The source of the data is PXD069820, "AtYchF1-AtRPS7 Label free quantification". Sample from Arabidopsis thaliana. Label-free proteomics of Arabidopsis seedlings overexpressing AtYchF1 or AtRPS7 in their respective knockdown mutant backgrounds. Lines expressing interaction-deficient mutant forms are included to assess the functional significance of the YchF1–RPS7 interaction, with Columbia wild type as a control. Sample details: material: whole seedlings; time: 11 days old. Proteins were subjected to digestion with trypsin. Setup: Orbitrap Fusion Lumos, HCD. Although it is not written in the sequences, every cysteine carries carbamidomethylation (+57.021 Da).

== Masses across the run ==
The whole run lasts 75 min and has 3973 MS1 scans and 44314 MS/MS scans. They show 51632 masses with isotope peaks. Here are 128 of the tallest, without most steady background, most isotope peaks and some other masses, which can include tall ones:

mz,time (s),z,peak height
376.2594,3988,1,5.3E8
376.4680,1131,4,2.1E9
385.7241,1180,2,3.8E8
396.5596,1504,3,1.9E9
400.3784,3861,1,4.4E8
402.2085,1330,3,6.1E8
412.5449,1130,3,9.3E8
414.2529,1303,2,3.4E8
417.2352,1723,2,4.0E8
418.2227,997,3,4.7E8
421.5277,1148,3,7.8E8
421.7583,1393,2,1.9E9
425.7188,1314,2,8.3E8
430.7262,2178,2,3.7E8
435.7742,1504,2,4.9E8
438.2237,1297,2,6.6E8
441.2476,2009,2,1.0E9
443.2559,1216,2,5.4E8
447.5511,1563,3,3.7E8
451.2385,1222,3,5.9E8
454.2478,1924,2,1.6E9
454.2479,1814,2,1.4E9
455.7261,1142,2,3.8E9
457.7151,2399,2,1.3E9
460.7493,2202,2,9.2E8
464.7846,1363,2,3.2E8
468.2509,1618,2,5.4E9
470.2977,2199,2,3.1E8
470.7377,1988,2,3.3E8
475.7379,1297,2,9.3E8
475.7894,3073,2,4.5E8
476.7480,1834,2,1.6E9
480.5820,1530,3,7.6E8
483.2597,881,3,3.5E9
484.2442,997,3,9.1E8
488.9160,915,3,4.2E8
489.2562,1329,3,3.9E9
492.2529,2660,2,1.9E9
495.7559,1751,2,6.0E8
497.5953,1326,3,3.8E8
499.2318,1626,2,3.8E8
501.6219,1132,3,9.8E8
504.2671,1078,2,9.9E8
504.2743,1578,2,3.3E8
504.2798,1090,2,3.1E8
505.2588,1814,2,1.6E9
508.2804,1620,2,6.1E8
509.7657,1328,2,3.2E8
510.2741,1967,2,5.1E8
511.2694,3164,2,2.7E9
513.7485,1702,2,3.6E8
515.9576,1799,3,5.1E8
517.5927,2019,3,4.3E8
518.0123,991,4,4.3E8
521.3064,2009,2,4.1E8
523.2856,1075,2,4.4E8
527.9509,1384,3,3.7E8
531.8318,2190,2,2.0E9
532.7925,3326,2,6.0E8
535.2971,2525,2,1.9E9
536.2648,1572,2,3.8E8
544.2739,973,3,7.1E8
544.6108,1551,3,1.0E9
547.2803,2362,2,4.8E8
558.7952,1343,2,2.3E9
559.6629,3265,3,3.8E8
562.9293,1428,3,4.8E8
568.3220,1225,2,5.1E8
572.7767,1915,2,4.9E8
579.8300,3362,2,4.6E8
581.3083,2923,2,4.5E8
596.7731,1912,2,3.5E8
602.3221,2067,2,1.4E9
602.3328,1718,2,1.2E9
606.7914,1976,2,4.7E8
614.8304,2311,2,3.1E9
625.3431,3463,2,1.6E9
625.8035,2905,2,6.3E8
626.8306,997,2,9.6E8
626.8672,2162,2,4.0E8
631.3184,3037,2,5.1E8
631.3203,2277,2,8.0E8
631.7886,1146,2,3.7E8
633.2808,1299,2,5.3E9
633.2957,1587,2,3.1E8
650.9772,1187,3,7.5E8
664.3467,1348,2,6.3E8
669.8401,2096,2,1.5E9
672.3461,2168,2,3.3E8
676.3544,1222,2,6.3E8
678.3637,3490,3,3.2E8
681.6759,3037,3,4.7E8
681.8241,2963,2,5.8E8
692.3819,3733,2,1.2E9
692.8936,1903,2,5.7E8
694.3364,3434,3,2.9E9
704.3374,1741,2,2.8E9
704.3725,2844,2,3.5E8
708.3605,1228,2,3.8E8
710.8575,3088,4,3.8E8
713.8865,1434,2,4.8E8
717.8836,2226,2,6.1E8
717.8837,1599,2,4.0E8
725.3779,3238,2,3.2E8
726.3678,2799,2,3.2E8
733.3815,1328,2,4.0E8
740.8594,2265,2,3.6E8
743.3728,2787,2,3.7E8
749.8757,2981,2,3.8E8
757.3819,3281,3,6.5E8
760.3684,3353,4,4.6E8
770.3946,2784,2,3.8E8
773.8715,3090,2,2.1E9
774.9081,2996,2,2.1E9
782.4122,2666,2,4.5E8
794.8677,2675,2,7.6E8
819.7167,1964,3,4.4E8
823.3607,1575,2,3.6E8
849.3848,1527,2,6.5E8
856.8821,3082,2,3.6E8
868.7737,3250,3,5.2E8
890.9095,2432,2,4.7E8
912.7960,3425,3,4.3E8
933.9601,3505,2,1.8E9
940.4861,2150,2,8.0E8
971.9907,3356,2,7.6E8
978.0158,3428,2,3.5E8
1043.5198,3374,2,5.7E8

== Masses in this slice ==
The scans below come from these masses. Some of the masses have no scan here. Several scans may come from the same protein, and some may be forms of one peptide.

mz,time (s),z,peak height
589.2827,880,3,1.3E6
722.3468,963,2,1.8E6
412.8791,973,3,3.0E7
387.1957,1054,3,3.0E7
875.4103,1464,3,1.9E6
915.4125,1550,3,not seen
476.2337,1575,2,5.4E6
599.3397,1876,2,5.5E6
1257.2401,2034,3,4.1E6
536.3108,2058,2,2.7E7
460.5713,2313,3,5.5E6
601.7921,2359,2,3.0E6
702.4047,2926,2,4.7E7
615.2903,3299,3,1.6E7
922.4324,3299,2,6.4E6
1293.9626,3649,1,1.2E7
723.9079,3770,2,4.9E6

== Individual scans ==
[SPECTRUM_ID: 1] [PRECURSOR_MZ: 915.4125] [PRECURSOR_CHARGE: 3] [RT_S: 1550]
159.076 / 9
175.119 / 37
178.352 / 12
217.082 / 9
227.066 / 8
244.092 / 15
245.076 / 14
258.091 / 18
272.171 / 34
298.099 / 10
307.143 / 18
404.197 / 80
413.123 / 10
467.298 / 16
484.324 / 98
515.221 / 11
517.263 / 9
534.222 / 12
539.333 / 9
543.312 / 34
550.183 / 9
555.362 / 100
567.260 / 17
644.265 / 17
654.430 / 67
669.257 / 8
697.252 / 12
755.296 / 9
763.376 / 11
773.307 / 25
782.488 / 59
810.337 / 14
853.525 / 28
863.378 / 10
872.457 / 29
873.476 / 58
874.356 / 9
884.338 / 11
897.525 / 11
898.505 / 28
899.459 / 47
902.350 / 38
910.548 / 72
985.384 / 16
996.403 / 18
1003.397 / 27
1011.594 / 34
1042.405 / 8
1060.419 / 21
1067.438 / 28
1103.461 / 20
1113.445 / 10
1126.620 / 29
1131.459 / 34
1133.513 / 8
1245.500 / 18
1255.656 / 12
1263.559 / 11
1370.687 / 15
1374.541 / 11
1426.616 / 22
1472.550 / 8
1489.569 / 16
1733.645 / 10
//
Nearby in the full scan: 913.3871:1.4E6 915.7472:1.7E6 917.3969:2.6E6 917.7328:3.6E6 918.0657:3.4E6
Candidate: ENRDEEETGANEDEDTGAQVAPIVR
Posterior probability: 99%
Source protein: Ran-binding protein 1 homolog b (RANBP1B, Q8RWG8)
Interpreted peaks: 555.362 = y5; 484.324 = y4; 910.548 = y9; 654.430 = y6; 782.488 = y7; 902.350 = b7; 175.119 = y1; 1131.459 = b10; 1011.594 = y10; 1126.620 = y11; 853.525 = y8; 1003.397 = b8; 773.307 = b6; 1060.419 = b9; 1103.461 = a10; 1245.500 = b11; 644.265 = b5; 467.298 = y4-NH3; 985.384 = b8-H2O; 1489.569 = b13; 244.092 = b2; 1370.687 = y13; 245.076 = DE internal; 1255.656 = y12; 1374.541 = b12; 884.338 = b7-H2O; 515.221 = b4; 1113.445 = b10-H2O; 1733.645 = b15; 217.082 = DT internal; 874.356 = a7; 755.296 = b6-H2O; 159.076 = TG internal; 1042.405 = b9-H2O; 227.066 = b2-NH3; 1472.550 = b13-NH3

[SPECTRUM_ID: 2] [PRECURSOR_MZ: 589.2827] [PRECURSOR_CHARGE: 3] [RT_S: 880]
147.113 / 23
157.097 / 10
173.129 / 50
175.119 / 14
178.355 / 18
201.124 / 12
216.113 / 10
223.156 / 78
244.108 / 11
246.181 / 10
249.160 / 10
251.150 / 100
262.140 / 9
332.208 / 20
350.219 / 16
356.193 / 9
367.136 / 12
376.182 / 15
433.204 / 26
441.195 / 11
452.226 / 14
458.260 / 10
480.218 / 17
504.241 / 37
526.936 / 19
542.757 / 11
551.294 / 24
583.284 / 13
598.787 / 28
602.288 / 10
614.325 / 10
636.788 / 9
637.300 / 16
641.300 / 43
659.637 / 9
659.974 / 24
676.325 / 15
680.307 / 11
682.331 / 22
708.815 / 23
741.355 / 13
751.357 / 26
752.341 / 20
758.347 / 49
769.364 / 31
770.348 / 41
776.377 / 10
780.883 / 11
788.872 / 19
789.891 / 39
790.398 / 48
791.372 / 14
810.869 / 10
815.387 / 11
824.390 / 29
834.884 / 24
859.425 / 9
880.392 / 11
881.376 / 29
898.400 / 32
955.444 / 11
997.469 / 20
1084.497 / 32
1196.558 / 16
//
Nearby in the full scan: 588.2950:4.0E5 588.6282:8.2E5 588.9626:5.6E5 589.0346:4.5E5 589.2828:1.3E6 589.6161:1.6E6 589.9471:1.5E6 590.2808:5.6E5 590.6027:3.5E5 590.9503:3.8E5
Candidate: HLVGSGMSVQEHAGNDK
Posterior probability: 99%
Source protein: Ran-binding protein 1 homolog b (RANBP1B, Q8RWG8)
Interpreted peaks: 251.150 = b2; 223.156 = a2; 758.347 = y15(2+); 641.300 = y6; 770.348 = y7; 504.241 = y5; 898.400 = y8; 1084.497 = y10; 769.364 = b8; 881.376 = y8-NH3; 433.204 = y4; 751.357 = b8-H2O; 551.294 = b6; 708.815 = y14(2+); 147.113 = y1; 682.331 = b7; 997.469 = y9; 332.208 = b3-H2O; 752.341 = y7-H2O; 350.219 = b3; 376.182 = y3; 583.284 = precursor-H2O(3+); 880.392 = y8-H2O; 542.757 = y10(2+); 244.108 = y5-NH3(2+); 680.307 = y13(2+); 441.195 = y8-NH3(2+); 157.097 = VG internal; 262.140 = y2; 636.788 = y12(2+)

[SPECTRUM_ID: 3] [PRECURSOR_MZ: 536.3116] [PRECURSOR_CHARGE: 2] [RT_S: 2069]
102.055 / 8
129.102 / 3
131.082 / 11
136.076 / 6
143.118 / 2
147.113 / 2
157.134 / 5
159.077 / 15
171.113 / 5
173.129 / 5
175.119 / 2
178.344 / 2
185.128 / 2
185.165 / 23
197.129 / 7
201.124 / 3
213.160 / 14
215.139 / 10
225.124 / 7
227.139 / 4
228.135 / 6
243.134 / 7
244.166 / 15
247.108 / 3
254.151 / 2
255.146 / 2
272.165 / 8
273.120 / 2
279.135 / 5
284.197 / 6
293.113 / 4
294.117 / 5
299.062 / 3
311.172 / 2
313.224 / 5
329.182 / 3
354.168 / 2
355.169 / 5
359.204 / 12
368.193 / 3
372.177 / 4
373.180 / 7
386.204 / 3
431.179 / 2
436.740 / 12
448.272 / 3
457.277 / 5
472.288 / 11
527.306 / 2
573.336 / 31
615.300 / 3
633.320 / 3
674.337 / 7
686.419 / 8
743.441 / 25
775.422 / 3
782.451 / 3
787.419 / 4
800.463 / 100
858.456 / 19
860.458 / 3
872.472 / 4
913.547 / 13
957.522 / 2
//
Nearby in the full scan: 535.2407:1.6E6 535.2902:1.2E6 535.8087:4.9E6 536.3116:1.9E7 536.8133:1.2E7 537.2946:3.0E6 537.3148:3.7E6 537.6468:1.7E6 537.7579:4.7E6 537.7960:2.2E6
Candidate: SAIGGLTLSPR
Posterior probability: 99%
Source protein: Non-specific lipid-transfer protein 6 (LTP6, Q9LDB4)
Interpreted peaks: 573.336 = y5; 743.441 = y7; 244.166 = a3; 159.077 = b2; 913.547 = y9; 359.204 = y3; 131.082 = a2; 472.288 = y4; 215.139 = LT internal; 686.419 = y6; 197.129 = LT-H2O internal; 228.135 = IGG internal; 173.129 = LS-CO internal; 171.113 = IG internal; 157.134 = AI-CO internal; 457.277 = y9(2+); 386.204 = b5; 329.182 = b4; 368.193 = b5-H2O; 201.124 = LS internal; 448.272 = y9-H2O(2+); 527.306 = precursor-H2O(2+); 255.146 = y2-NH3; 311.172 = b4-H2O; 185.128 = AI internal; 175.119 = y1; 143.118 = IG-CO internal; 254.151 = b3-H2O
Probable second peptide in the scan: IVAISLDDPK (2+), giving 147.113 = y1; 213.160 = b2; 284.197 = b3; 674.337 = y6; 787.419 = y7; 858.456 = y8; 957.522 = y9

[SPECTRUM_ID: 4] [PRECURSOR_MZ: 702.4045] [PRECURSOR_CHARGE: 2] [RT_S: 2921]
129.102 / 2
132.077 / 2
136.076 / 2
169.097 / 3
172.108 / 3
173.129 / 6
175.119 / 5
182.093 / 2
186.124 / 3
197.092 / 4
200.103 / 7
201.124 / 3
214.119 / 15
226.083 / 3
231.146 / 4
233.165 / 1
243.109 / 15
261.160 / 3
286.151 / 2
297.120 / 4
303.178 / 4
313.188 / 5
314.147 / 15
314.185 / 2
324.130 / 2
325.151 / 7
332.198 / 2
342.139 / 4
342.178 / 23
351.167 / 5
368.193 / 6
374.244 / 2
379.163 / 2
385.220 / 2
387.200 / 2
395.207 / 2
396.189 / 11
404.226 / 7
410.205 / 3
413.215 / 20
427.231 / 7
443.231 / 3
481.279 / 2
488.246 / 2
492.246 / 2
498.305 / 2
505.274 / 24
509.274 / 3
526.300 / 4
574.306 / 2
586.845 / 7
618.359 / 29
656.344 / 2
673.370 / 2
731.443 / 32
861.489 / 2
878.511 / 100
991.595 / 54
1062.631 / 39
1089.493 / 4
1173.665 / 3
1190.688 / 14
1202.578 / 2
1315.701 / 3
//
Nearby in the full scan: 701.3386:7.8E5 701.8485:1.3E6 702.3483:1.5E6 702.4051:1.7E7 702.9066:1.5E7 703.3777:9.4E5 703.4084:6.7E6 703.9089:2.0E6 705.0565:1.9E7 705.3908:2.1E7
Candidate: VNQAIFLLTTGAR
Posterior probability: 50%
Close rivals: VNQAIFLITTGAR - 50%
Source protein: Small ribosomal subunit protein uS7y (RPS5B, P51427) (or a close relative)
Interpreted peaks under the best match: 878.511 = y8; 991.595 = y9; 1062.631 = y10; 731.443 = y7; 618.359 = y6; 505.274 = y5; 342.178 = b3; 413.215 = b4; 314.147 = NQA internal; 243.109 = NQ internal; 214.119 = b2; 1190.688 = y11; 396.189 = b4-NH3; 325.151 = b3-NH3; 586.845 = y11-H2O(2+); 200.103 = QA internal; 427.231 = NQAI internal; 404.226 = y4; 175.119 = y1; 313.188 = QAI internal; 303.178 = y3; 197.092 = b2-NH3; 526.300 = b5; 1173.665 = y11-NH3; 261.160 = IF internal; 172.108 = QA-CO internal; 186.124 = a2; 509.274 = b5-NH3; 488.246 = y5-NH3; 332.198 = AIF internal; 385.220 = a4; 656.344 = b6-NH3; 673.370 = b6; 387.200 = y4-NH3; 374.244 = IFL internal; 861.489 = y8-NH3; 395.207 = b4-H2O; 314.185 = a3; 286.151 = y3-NH3; 498.305 = a5; 233.165 = IF-CO internal

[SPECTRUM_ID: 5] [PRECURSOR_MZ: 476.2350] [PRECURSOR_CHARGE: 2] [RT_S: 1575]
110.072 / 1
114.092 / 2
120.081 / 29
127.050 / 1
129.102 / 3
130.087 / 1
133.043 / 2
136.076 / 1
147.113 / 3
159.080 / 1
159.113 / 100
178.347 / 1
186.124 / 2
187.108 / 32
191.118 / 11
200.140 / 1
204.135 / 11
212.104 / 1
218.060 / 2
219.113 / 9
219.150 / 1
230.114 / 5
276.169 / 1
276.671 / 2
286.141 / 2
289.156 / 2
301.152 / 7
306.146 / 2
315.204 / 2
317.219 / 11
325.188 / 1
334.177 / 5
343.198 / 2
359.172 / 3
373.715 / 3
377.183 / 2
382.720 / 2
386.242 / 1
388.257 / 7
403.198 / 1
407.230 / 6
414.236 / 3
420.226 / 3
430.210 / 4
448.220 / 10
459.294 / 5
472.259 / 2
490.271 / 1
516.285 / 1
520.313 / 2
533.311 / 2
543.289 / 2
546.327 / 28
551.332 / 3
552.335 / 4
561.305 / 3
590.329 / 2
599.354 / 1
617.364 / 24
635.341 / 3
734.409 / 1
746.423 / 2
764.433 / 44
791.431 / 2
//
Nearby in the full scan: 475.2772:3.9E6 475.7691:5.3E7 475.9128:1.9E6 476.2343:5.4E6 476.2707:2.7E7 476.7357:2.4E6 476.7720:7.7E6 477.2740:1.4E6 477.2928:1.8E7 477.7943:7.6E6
Candidate: CGVDLPYK
Posterior probability: 90%
Source protein: Non-specific lipid-transfer protein 6 (LTP6, Q9LDB4)
Interpreted peaks: 407.230 = y3; 147.113 = y1; 129.102 = y1-H2O; 635.341 = y5; 218.060 = b2; 133.043 = a1; 791.431 = y7; 520.313 = y4; 136.076 = Imm-Y; 734.409 = y6; 130.087 = y1-NH3
Probable second peptide in the scan: SVFASAAIGK (2+), giving 187.108 = b2; 204.135 = y2; 317.219 = y3; 334.177 = b3; 388.257 = y4; 459.294 = y5; 546.327 = y6; 617.364 = y7; 764.433 = y8

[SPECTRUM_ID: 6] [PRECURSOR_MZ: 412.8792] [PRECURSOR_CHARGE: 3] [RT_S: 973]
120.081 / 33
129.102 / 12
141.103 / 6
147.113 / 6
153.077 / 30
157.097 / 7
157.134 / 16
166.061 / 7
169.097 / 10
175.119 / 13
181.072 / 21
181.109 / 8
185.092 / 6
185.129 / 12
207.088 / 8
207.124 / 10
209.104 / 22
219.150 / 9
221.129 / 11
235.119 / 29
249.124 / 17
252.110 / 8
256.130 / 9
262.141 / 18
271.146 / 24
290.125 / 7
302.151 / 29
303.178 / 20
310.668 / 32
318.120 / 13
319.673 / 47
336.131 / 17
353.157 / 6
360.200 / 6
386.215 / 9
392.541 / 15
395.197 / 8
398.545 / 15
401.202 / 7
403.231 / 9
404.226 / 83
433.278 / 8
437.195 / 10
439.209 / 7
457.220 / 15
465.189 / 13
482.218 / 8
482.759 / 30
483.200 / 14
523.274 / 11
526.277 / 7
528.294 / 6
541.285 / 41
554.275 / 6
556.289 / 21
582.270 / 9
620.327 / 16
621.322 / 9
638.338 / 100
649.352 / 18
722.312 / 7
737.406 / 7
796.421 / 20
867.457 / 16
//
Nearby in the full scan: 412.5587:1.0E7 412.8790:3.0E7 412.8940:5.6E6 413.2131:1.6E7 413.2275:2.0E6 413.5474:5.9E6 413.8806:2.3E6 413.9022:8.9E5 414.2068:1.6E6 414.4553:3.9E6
Candidate: [Carbamyl]-HATFVPHTAGR
Posterior probability: 90%
Source protein: Small ribosomal subunit protein uS7y (RPS5B, P51427) (or a close relative)
Interpreted peaks: 638.338 = y6; 404.226 = y4; 319.673 = y6(2+); 541.285 = y5; 120.081 = Imm-F; 310.668 = y6-H2O(2+); 153.077 = a1; 235.119 = PH internal; 271.146 = y5(2+); 181.072 = b1; 303.178 = y3; 262.141 = y5-H2O(2+); 249.124 = TF internal; 620.327 = y6-H2O; 867.457 = y8-NH3; 175.119 = y1; 221.129 = TF-CO internal; 523.274 = y5-H2O; 207.124 = PH-CO internal; 386.215 = y4-H2O; 252.110 = b2; 482.218 = b4-H2O; 737.406 = y7; 360.200 = y7-H2O(2+); 353.157 = b3

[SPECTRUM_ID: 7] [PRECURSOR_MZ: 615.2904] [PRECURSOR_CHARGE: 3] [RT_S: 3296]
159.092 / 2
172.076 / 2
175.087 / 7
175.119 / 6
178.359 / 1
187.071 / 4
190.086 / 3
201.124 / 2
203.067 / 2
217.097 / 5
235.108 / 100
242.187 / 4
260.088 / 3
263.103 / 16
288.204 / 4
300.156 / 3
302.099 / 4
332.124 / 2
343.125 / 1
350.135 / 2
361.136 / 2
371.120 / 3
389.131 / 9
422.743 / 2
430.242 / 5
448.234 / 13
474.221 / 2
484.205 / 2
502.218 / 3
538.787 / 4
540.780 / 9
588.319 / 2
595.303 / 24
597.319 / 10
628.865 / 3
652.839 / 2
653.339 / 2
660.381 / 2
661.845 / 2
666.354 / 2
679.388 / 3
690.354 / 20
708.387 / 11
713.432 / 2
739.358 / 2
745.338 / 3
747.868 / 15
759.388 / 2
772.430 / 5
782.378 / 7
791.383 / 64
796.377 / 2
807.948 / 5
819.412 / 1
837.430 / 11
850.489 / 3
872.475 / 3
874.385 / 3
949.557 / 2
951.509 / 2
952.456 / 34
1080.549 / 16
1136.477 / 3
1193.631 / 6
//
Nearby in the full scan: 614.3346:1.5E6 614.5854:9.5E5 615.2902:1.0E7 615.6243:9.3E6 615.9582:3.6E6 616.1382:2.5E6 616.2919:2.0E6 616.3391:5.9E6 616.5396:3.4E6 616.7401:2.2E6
Candidate: DFSDGELKDELFCIR
Posterior probability: 99%
Source protein: Ran-binding protein 1 homolog b (RANBP1B, Q8RWG8) (or a close relative)
Interpreted peaks: 235.108 = a2; 791.383 = y13(2+); 952.456 = y7; 595.303 = y4; 690.354 = y11(2+); 263.103 = b2; 1080.549 = y8; 747.868 = y12(2+); 448.234 = y3; 837.430 = y6; 708.387 = y5; 597.319 = y9(2+); 389.131 = SDGE internal; 540.780 = y8(2+); 782.378 = y13-H2O(2+); 175.119 = y1; 1193.631 = y9; 242.187 = LK internal; 302.099 = DGE internal; 187.071 = GE internal; 288.204 = y2; 260.088 = SDG internal; 1136.477 = b10; 300.156 = GEL internal; 588.319 = y9-H2O(2+); 350.135 = b3; 653.339 = y10-H2O(2+) M+1; 203.067 = SD internal; 652.839 = y10-H2O(2+); 661.845 = y10(2+); 332.124 = b3-H2O; 739.358 = y12-NH3(2+); 819.412 = y6-H2O
Probable second peptide in the scan: LNHHLSGLFGVSSLAWTGHLVHVAIPASR (5+), giving 430.242 = y4; 713.432 = y7; 759.388 = b7; 850.489 = y8; 872.475 = b8; 949.557 = y9

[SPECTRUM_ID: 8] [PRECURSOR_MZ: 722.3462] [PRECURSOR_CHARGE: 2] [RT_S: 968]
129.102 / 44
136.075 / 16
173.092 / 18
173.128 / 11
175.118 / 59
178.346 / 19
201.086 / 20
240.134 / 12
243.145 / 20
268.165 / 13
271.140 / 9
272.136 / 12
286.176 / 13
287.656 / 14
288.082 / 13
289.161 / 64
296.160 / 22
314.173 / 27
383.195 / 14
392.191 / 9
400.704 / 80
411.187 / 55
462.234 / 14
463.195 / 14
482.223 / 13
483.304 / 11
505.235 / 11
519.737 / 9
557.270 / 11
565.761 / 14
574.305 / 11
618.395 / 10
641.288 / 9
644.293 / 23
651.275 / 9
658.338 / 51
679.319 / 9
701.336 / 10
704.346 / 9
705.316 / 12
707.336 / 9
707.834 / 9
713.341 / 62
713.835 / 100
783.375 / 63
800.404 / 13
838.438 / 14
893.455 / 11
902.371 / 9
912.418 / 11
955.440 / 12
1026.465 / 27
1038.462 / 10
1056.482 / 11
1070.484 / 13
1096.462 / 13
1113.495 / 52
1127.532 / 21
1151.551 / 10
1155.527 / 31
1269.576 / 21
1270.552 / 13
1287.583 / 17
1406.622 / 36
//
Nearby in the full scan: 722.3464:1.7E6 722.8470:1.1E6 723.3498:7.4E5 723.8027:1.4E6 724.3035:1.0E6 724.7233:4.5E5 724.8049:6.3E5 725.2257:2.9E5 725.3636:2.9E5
Candidate: [Acetyl]-ASISNEPERENR
Posterior probability: 99%
Source protein: Ran-binding protein 1 homolog b (RANBP1B, Q8RWG8)
Interpreted peaks: 713.835 = precursor-NH3(2+); 400.704 = y6(2+); 289.161 = y2; 783.375 = y6-NH3; 713.341 = precursor-H2O(2+); 175.118 = y1; 1113.495 = y9-NH3; 1155.527 = b10; 1026.465 = b9; 314.173 = b3; 644.293 = b6; 296.160 = b3-H2O; 1127.532 = a10; 1269.576 = b11; 201.086 = b2; 173.092 = a2; 565.761 = y9(2+); 383.195 = b4-H2O; 800.404 = y6; 286.176 = a3; 272.136 = y2-NH3; 557.270 = y4-NH3; 912.418 = y7-NH3; 574.305 = y4; 505.235 = b9-NH3(2+); 392.191 = y6-NH3(2+)

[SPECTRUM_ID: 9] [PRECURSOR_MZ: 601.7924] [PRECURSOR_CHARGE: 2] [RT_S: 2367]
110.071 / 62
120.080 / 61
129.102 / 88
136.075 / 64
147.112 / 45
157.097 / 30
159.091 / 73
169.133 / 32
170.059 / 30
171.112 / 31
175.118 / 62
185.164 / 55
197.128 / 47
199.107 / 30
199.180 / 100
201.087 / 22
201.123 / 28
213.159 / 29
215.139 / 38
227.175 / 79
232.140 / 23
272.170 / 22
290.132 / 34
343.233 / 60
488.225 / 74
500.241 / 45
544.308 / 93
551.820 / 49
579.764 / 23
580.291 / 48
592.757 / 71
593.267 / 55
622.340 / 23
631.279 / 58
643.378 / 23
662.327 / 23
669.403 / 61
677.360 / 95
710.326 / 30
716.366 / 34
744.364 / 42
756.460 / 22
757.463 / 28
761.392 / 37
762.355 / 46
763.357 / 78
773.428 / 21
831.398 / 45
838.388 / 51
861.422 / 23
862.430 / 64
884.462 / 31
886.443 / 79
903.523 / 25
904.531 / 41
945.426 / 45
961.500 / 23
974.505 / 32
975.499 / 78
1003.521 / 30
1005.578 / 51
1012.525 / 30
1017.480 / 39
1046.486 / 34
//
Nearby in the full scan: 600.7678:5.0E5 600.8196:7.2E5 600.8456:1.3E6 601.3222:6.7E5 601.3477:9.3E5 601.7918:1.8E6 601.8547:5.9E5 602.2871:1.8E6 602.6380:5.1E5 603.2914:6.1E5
Candidate: [Carbamyl]-LTNSLMMHGR
Posterior probability: 70%
Source protein: Small ribosomal subunit protein uS7y (RPS5B, P51427) (or a close relative), if the peptide is right
Interpreted peaks: 129.102 = a1; 110.071 = Imm-H; 175.118 = y1; 631.279 = y5; 831.398 = y7; 500.241 = y4; 744.364 = y6; 1046.486 = y9; 157.097 = b1; 232.140 = y2

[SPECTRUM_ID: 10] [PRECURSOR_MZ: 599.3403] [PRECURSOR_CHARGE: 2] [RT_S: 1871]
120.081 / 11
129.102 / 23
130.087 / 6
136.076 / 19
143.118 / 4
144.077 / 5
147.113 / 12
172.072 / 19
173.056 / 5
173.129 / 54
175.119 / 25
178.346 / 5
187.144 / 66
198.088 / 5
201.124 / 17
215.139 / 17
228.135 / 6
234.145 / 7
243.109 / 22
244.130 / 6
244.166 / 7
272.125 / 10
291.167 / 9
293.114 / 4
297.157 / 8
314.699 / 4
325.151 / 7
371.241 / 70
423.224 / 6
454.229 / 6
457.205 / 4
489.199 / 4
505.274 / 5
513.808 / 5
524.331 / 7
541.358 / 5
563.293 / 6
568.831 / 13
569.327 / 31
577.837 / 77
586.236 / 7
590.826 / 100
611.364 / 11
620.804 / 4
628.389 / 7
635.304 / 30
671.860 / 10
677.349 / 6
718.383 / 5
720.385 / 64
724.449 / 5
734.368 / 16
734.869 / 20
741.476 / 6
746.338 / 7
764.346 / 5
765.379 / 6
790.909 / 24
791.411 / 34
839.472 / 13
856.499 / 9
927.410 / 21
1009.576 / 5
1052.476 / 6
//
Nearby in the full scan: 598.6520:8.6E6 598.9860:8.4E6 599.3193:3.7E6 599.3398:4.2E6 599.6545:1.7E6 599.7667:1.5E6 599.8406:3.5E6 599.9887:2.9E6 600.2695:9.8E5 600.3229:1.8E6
Candidate: [Carbamyl]-QAVDISPLRR
Posterior probability: 90%
Source protein: Small ribosomal subunit protein uS7y (RPS5B, P51427) (or a close relative)
Interpreted peaks: 590.826 = precursor-NH3(2+); 371.241 = y6(2+); 175.119 = y1; 243.109 = b2; 172.072 = b1; 839.472 = y7-NH3; 611.364 = y5-NH3; 856.499 = y7; 325.151 = b3-NH3; 524.331 = y4-NH3; 628.389 = y5; 741.476 = y6; 724.449 = y6-NH3; 541.358 = y4; 144.077 = a1; 1009.576 = y9-NH3; 513.808 = y9(2+); 314.699 = y5(2+); 457.205 = b4

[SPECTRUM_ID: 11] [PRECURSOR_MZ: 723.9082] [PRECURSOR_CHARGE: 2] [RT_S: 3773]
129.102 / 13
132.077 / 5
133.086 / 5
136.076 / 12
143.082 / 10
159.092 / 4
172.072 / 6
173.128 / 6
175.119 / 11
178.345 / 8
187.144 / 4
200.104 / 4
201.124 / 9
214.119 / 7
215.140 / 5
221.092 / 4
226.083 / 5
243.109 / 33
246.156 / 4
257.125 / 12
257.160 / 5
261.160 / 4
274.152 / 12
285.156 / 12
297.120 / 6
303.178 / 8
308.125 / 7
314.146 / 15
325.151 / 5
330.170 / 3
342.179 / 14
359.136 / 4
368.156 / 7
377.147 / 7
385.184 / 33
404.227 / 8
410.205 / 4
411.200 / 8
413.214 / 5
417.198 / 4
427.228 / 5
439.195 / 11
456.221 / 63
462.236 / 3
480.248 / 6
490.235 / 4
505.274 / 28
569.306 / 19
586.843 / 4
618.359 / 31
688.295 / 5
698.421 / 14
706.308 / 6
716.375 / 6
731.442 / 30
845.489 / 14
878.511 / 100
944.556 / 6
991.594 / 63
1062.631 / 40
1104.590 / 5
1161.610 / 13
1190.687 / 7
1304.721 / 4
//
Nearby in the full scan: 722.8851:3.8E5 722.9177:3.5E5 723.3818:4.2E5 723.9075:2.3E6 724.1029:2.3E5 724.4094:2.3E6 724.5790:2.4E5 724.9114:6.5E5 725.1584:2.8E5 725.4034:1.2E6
Candidate: [Carbamyl]-VNQAIFLITTGAR
Posterior probability: 65%
Close rivals: [Carbamyl]-VNQAIFLLTTGAR - 25%
Source protein: Small ribosomal subunit protein uS7y (RPS5B, P51427) (or a close relative)
Interpreted peaks under the best match: 878.511 = y8; 991.594 = y9; 456.221 = b4; 1062.631 = y10; 385.184 = b3; 243.109 = NQ internal; 618.359 = y6; 731.442 = y7; 505.274 = y5; 569.306 = b5; 314.146 = NQA internal; 257.125 = b2; 175.119 = y1; 439.195 = b4-NH3; 143.082 = b1; 404.227 = y4; 303.178 = y3; 368.156 = b3-NH3; 1190.687 = y11; 716.375 = b6; 215.140 = IT internal; 427.228 = NQAI internal; 200.104 = QA internal; 246.156 = y2; 187.144 = IT-CO internal; 261.160 = IF internal; 586.843 = y11-H2O(2+)

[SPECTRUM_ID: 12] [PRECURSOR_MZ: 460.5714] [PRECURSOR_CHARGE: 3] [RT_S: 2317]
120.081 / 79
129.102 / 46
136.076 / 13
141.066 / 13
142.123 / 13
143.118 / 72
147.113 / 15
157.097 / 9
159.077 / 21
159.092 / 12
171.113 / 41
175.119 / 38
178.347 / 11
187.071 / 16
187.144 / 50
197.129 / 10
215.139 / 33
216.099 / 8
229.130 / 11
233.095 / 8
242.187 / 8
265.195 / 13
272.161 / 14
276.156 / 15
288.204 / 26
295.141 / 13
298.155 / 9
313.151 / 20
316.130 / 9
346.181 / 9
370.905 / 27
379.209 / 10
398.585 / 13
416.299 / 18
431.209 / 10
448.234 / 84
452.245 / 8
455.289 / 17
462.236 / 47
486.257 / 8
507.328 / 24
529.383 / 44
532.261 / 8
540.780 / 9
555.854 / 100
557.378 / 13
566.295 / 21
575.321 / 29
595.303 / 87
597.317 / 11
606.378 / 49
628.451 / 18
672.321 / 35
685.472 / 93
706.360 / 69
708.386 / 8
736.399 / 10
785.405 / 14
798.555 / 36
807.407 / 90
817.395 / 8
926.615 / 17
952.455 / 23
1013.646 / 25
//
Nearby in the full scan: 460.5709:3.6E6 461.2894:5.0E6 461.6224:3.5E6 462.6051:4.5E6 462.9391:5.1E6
Relative to scan 7, the neutral mass is about 464.16 Da lighter. The peaks in common include scan 7's y1, y2, y3, y4, y5, y7, y8(2+) and y9(2+). Shifted by that mass: that scan's b10 to 672.321 (b6 here).
Candidate: GELKDELFCIR
Posterior probability: 99%
Source protein: Ran-binding protein 1 homolog b (RANBP1B, Q8RWG8) (or a close relative)
Interpreted peaks: 595.303 = y4; 448.234 = y3; 120.081 = Imm-F; 175.119 = y1; 672.321 = b6; 288.204 = y2; 952.455 = y7; 159.077 = a2; 187.071 = b2; 272.161 = a3; 785.405 = b7; 597.317 = y9(2+); 431.209 = y3-NH3; 540.780 = y8(2+); 346.181 = y5-NH3(2+); 298.155 = y4(2+); 486.257 = ELKD internal; 532.261 = y8-NH3(2+); 708.386 = y5

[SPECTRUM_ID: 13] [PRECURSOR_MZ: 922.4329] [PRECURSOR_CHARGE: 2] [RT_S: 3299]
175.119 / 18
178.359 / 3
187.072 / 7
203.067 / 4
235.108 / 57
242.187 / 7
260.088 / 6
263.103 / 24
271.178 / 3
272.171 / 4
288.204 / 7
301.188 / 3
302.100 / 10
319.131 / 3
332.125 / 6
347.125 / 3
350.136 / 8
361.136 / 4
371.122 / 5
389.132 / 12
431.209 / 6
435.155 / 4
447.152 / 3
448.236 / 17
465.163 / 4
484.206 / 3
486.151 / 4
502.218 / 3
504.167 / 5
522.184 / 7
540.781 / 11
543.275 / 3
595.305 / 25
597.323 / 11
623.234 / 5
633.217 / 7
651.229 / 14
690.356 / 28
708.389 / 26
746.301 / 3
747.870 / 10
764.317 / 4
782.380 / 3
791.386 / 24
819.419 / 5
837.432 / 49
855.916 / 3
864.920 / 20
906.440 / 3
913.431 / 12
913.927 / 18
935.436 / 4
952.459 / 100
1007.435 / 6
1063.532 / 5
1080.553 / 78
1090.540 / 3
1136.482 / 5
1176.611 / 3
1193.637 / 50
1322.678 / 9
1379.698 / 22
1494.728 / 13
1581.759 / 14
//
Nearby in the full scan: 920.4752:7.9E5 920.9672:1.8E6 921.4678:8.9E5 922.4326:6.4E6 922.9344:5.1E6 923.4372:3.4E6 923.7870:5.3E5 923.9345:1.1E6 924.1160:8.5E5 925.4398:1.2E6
Same neutral mass as scan 7, at another charge and at about the same time. The peaks in common include that scan's y7, y8, y8(2+), y9, y9(2+), y11(2+), y12(2+) and y13(2+).
Candidate: DFSDGELKDELFCIR
Posterior probability: 99%
Source protein: Ran-binding protein 1 homolog b (RANBP1B, Q8RWG8) (or a close relative)
Interpreted peaks: 952.459 = y7; 1080.553 = y8; 235.108 = a2; 1193.637 = y9; 837.432 = y6; 690.356 = y11(2+); 708.389 = y5; 595.305 = y4; 263.103 = b2; 791.386 = y13(2+); 1379.698 = y11; 864.920 = y14(2+); 175.119 = y1; 913.927 = precursor-NH3(2+); 448.236 = y3; 1581.759 = y13; 651.229 = b6; 1494.728 = y12; 913.431 = precursor-H2O(2+); 389.132 = SDGE internal; 540.781 = y8(2+); 597.323 = y9(2+); 747.870 = y12(2+); 302.100 = DGE internal; 1322.678 = y10; 350.136 = b3; 522.184 = b5; 187.072 = GE internal; 242.187 = LK internal; 633.217 = b6-H2O; 288.204 = y2; 1007.435 = b9; 260.088 = SDG internal; 431.209 = y3-NH3; 332.125 = b3-H2O; 623.234 = a6; 1136.482 = b10; 819.419 = y6-H2O; 1063.532 = y8-NH3; 764.317 = b7; 935.436 = y7-NH3; 465.163 = b4; 203.067 = SD internal; 782.380 = y13-H2O(2+); 447.152 = b4-H2O; 1176.611 = y9-NH3; 855.916 = y14-H2O(2+); 746.301 = b7-H2O; 271.178 = y2-NH3

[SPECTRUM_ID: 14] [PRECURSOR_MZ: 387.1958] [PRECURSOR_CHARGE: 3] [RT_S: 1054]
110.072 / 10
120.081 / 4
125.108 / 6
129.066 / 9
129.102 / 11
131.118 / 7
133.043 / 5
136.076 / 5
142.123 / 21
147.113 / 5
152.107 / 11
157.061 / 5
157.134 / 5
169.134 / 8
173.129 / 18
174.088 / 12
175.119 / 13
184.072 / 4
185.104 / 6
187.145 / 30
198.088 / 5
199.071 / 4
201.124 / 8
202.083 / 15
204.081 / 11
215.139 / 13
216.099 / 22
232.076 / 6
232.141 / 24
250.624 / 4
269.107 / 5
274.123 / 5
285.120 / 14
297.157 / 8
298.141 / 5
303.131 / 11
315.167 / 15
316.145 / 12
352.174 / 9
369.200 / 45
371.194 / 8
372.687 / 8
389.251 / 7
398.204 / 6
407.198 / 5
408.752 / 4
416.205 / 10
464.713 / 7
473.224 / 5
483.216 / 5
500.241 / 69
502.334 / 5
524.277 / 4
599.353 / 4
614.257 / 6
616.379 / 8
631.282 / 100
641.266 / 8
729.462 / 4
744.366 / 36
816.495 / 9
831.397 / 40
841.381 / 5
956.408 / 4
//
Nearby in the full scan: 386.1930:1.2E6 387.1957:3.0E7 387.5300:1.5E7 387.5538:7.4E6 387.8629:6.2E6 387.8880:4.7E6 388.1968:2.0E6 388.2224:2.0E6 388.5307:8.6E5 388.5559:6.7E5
Candidate: LTNSLMMHGR
Posterior probability: 99%
Source protein: Small ribosomal subunit protein uS7y (RPS5B, P51427) (or a close relative)
Interpreted peaks: 631.282 = y5; 500.241 = y4; 369.200 = y3; 831.397 = y7; 744.366 = y6; 187.145 = a2; 232.141 = y2; 216.099 = TN internal; 173.129 = SL-CO internal; 202.083 = NS internal; 315.167 = NSL internal; 285.120 = TNS-H2O internal; 215.139 = b2; 175.119 = y1; 174.088 = NS-CO internal; 316.145 = y5(2+); 303.131 = TNS internal; 416.205 = y7(2+); 110.072 = Imm-H; 352.174 = y3-NH3; 201.124 = SL internal; 297.157 = NSL-H2O internal; 372.687 = y6(2+); 464.713 = y8-NH3(2+); 614.257 = y5-NH3; 398.204 = b4-H2O; 185.104 = y3(2+); 473.224 = y8(2+); 198.088 = TN-H2O internal; 269.107 = MH internal; 407.198 = y7-H2O(2+); 483.216 = y4-NH3; 250.624 = y4(2+); 184.072 = NS-H2O internal
Probable second peptide in the scan: LCASLNINKK (3+), giving 147.113 = y1; 274.123 = b2; 389.251 = y3; 502.334 = y4; 616.379 = y5; 729.462 = y6; 816.495 = y7

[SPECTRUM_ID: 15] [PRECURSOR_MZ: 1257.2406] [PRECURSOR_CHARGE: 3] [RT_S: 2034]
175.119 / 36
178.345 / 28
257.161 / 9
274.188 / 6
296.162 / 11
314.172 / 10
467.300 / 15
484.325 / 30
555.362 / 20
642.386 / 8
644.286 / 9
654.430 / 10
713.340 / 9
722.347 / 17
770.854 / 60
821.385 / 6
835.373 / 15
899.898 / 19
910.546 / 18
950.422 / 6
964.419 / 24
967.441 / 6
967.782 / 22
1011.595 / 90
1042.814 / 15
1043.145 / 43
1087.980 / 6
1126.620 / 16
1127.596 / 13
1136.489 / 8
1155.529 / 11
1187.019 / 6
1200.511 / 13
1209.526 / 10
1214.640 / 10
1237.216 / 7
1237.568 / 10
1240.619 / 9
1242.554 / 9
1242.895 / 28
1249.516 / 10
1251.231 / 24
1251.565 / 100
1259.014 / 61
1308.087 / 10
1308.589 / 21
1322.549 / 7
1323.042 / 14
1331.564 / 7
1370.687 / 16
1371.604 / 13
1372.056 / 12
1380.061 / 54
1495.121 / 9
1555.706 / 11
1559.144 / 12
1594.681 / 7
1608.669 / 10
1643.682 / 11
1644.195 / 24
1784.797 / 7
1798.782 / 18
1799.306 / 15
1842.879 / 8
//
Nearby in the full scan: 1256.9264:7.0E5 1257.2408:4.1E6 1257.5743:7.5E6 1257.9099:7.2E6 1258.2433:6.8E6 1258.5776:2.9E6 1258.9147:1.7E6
Compared with scan 8, the neutral mass is about 2326.02 Da heavier. Shared peaks include that scan's b3, b6, b10 and y1.
Candidate: [Acetyl]-ASISNEPERENRDEEETGANEDEDTGAQVAPIVR
Posterior probability: 99%
Source protein: Ran-binding protein 1 homolog b (RANBP1B, Q8RWG8)
Interpreted peaks: 1251.565 = precursor-NH3(3+); 1011.595 = y10; 770.854 = b13(2+); 1380.061 = b24(2+); 175.119 = y1; 484.325 = y4; 1251.231 = precursor-H2O(3+); 964.419 = b16(2+); 1644.195 = b30(2+) M+1; 1308.589 = y24(2+) M+1; 555.362 = y5; 899.898 = b15(2+); 1798.782 = b15; 910.546 = y9; 1126.620 = y11; 1370.687 = y13; 467.300 = y4-NH3; 835.373 = b14(2+); 1323.042 = b23(2+) M+1; 1200.511 = b21(2+); 296.162 = b3-H2O; 1155.529 = b10; 1643.682 = b30(2+); 314.172 = b3; 1308.087 = y24(2+); 654.430 = y6; 1249.516 = b22-NH3(2+); 644.286 = b6; 1242.554 = y23-NH3(2+); 713.340 = b12(2+); 257.161 = y2-NH3; 1842.879 = y18; 1322.549 = b23(2+); 274.188 = y2

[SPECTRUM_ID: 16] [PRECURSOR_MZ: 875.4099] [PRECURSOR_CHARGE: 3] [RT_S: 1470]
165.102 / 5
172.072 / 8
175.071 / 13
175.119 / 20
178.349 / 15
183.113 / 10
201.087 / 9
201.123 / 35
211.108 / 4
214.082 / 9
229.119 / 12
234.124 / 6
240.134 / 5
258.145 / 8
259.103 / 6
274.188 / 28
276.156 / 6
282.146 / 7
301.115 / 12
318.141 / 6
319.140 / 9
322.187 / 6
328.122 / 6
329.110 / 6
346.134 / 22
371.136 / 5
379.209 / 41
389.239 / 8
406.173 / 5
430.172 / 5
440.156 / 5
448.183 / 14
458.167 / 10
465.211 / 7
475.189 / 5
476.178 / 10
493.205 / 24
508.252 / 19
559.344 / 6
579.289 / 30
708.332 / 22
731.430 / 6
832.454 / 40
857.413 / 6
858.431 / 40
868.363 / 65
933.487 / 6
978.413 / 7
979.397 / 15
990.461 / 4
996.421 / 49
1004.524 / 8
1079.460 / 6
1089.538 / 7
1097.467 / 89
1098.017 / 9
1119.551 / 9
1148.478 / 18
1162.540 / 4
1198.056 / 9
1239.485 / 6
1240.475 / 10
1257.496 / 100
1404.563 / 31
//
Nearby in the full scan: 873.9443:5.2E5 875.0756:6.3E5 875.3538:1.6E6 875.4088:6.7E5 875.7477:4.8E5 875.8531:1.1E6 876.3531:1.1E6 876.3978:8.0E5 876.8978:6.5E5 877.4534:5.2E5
Candidate: EVAESEEEKEESKDASDTAGLLEK selected as M+1
Posterior probability: 90%
Source protein: Ran-binding protein 1 homolog b (RANBP1B, Q8RWG8)
Interpreted peaks: 201.123 = a2; 229.119 = b2; 1119.551 = y11; 1098.017 = y20(2+); 1198.056 = y22(2+); 389.239 = y3; 1004.524 = y10; 258.145 = y2-H2O; 282.146 = b3-H2O; 276.156 = y2; 933.487 = y9; 559.344 = y5; 731.430 = y7; 211.108 = b2-H2O; 1162.540 = y21(2+)

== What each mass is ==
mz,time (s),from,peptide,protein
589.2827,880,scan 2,HLVGSGMSVQEHAGNDK,RANBP1B
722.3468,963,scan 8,[Acetyl]-ASISNEPERENR,RANBP1B
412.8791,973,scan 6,[Carbamyl]-HATFVPHTAGR,RPS5B (or a close relative)
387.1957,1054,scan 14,LTNSLMMHGR,RPS5B (or a close relative)
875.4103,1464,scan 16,EVAESEEEKEESKDASDTAGLLEK selected as M+1,RANBP1B
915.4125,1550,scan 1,ENRDEEETGANEDEDTGAQVAPIVR,RANBP1B
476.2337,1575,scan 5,CGVDLPYK,LTP6
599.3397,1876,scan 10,[Carbamyl]-QAVDISPLRR,RPS5B (or a close relative)
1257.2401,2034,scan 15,[Acetyl]-ASISNEPERENRDEEETGANEDEDTGAQVAPIVR,RANBP1B
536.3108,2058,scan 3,SAIGGLTLSPR,LTP6
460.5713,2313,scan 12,GELKDELFCIR,RANBP1B (or a close relative)
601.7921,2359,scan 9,[Carbamyl]-LTNSLMMHGR (uncertain),"RPS5B (or a close relative), if the peptide is right"
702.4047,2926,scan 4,VNQAIFLLTTGAR (I or L uncertain),RPS5B (or a close relative)
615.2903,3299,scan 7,DFSDGELKDELFCIR,RANBP1B (or a close relative)
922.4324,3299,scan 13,DFSDGELKDELFCIR,RANBP1B (or a close relative)
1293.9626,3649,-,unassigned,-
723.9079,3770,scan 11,[Carbamyl]-VNQAIFLITTGAR (I or L uncertain),RPS5B (or a close relative)

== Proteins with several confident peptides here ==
- Scans 1, 2, 7, 8, 12, 13, 15 and 16: 7 peptides of Ran-binding protein 1 homolog b (RANBP1B, Q8RWG8). These scans cover residues 2-35, 103-119, 127-141 and 157-180 of its 217 residues. 2 of the peptides could also come from a close relative.
- Scans 3 and 5: 2 peptides of Non-specific lipid-transfer protein 6 (LTP6, Q9LDB4). These scans cover residues 73-83 and 95-102 of its 113 residues.
- Scans 4, 6, 10, 11 and 14: 5 peptides of Small ribosomal subunit protein uS7y (RPS5B, P51427). These scans cover residues 48-58, 75-84 and 140-162 of its 207 residues. Each could also come from a close relative. Scan 9 may belong here too.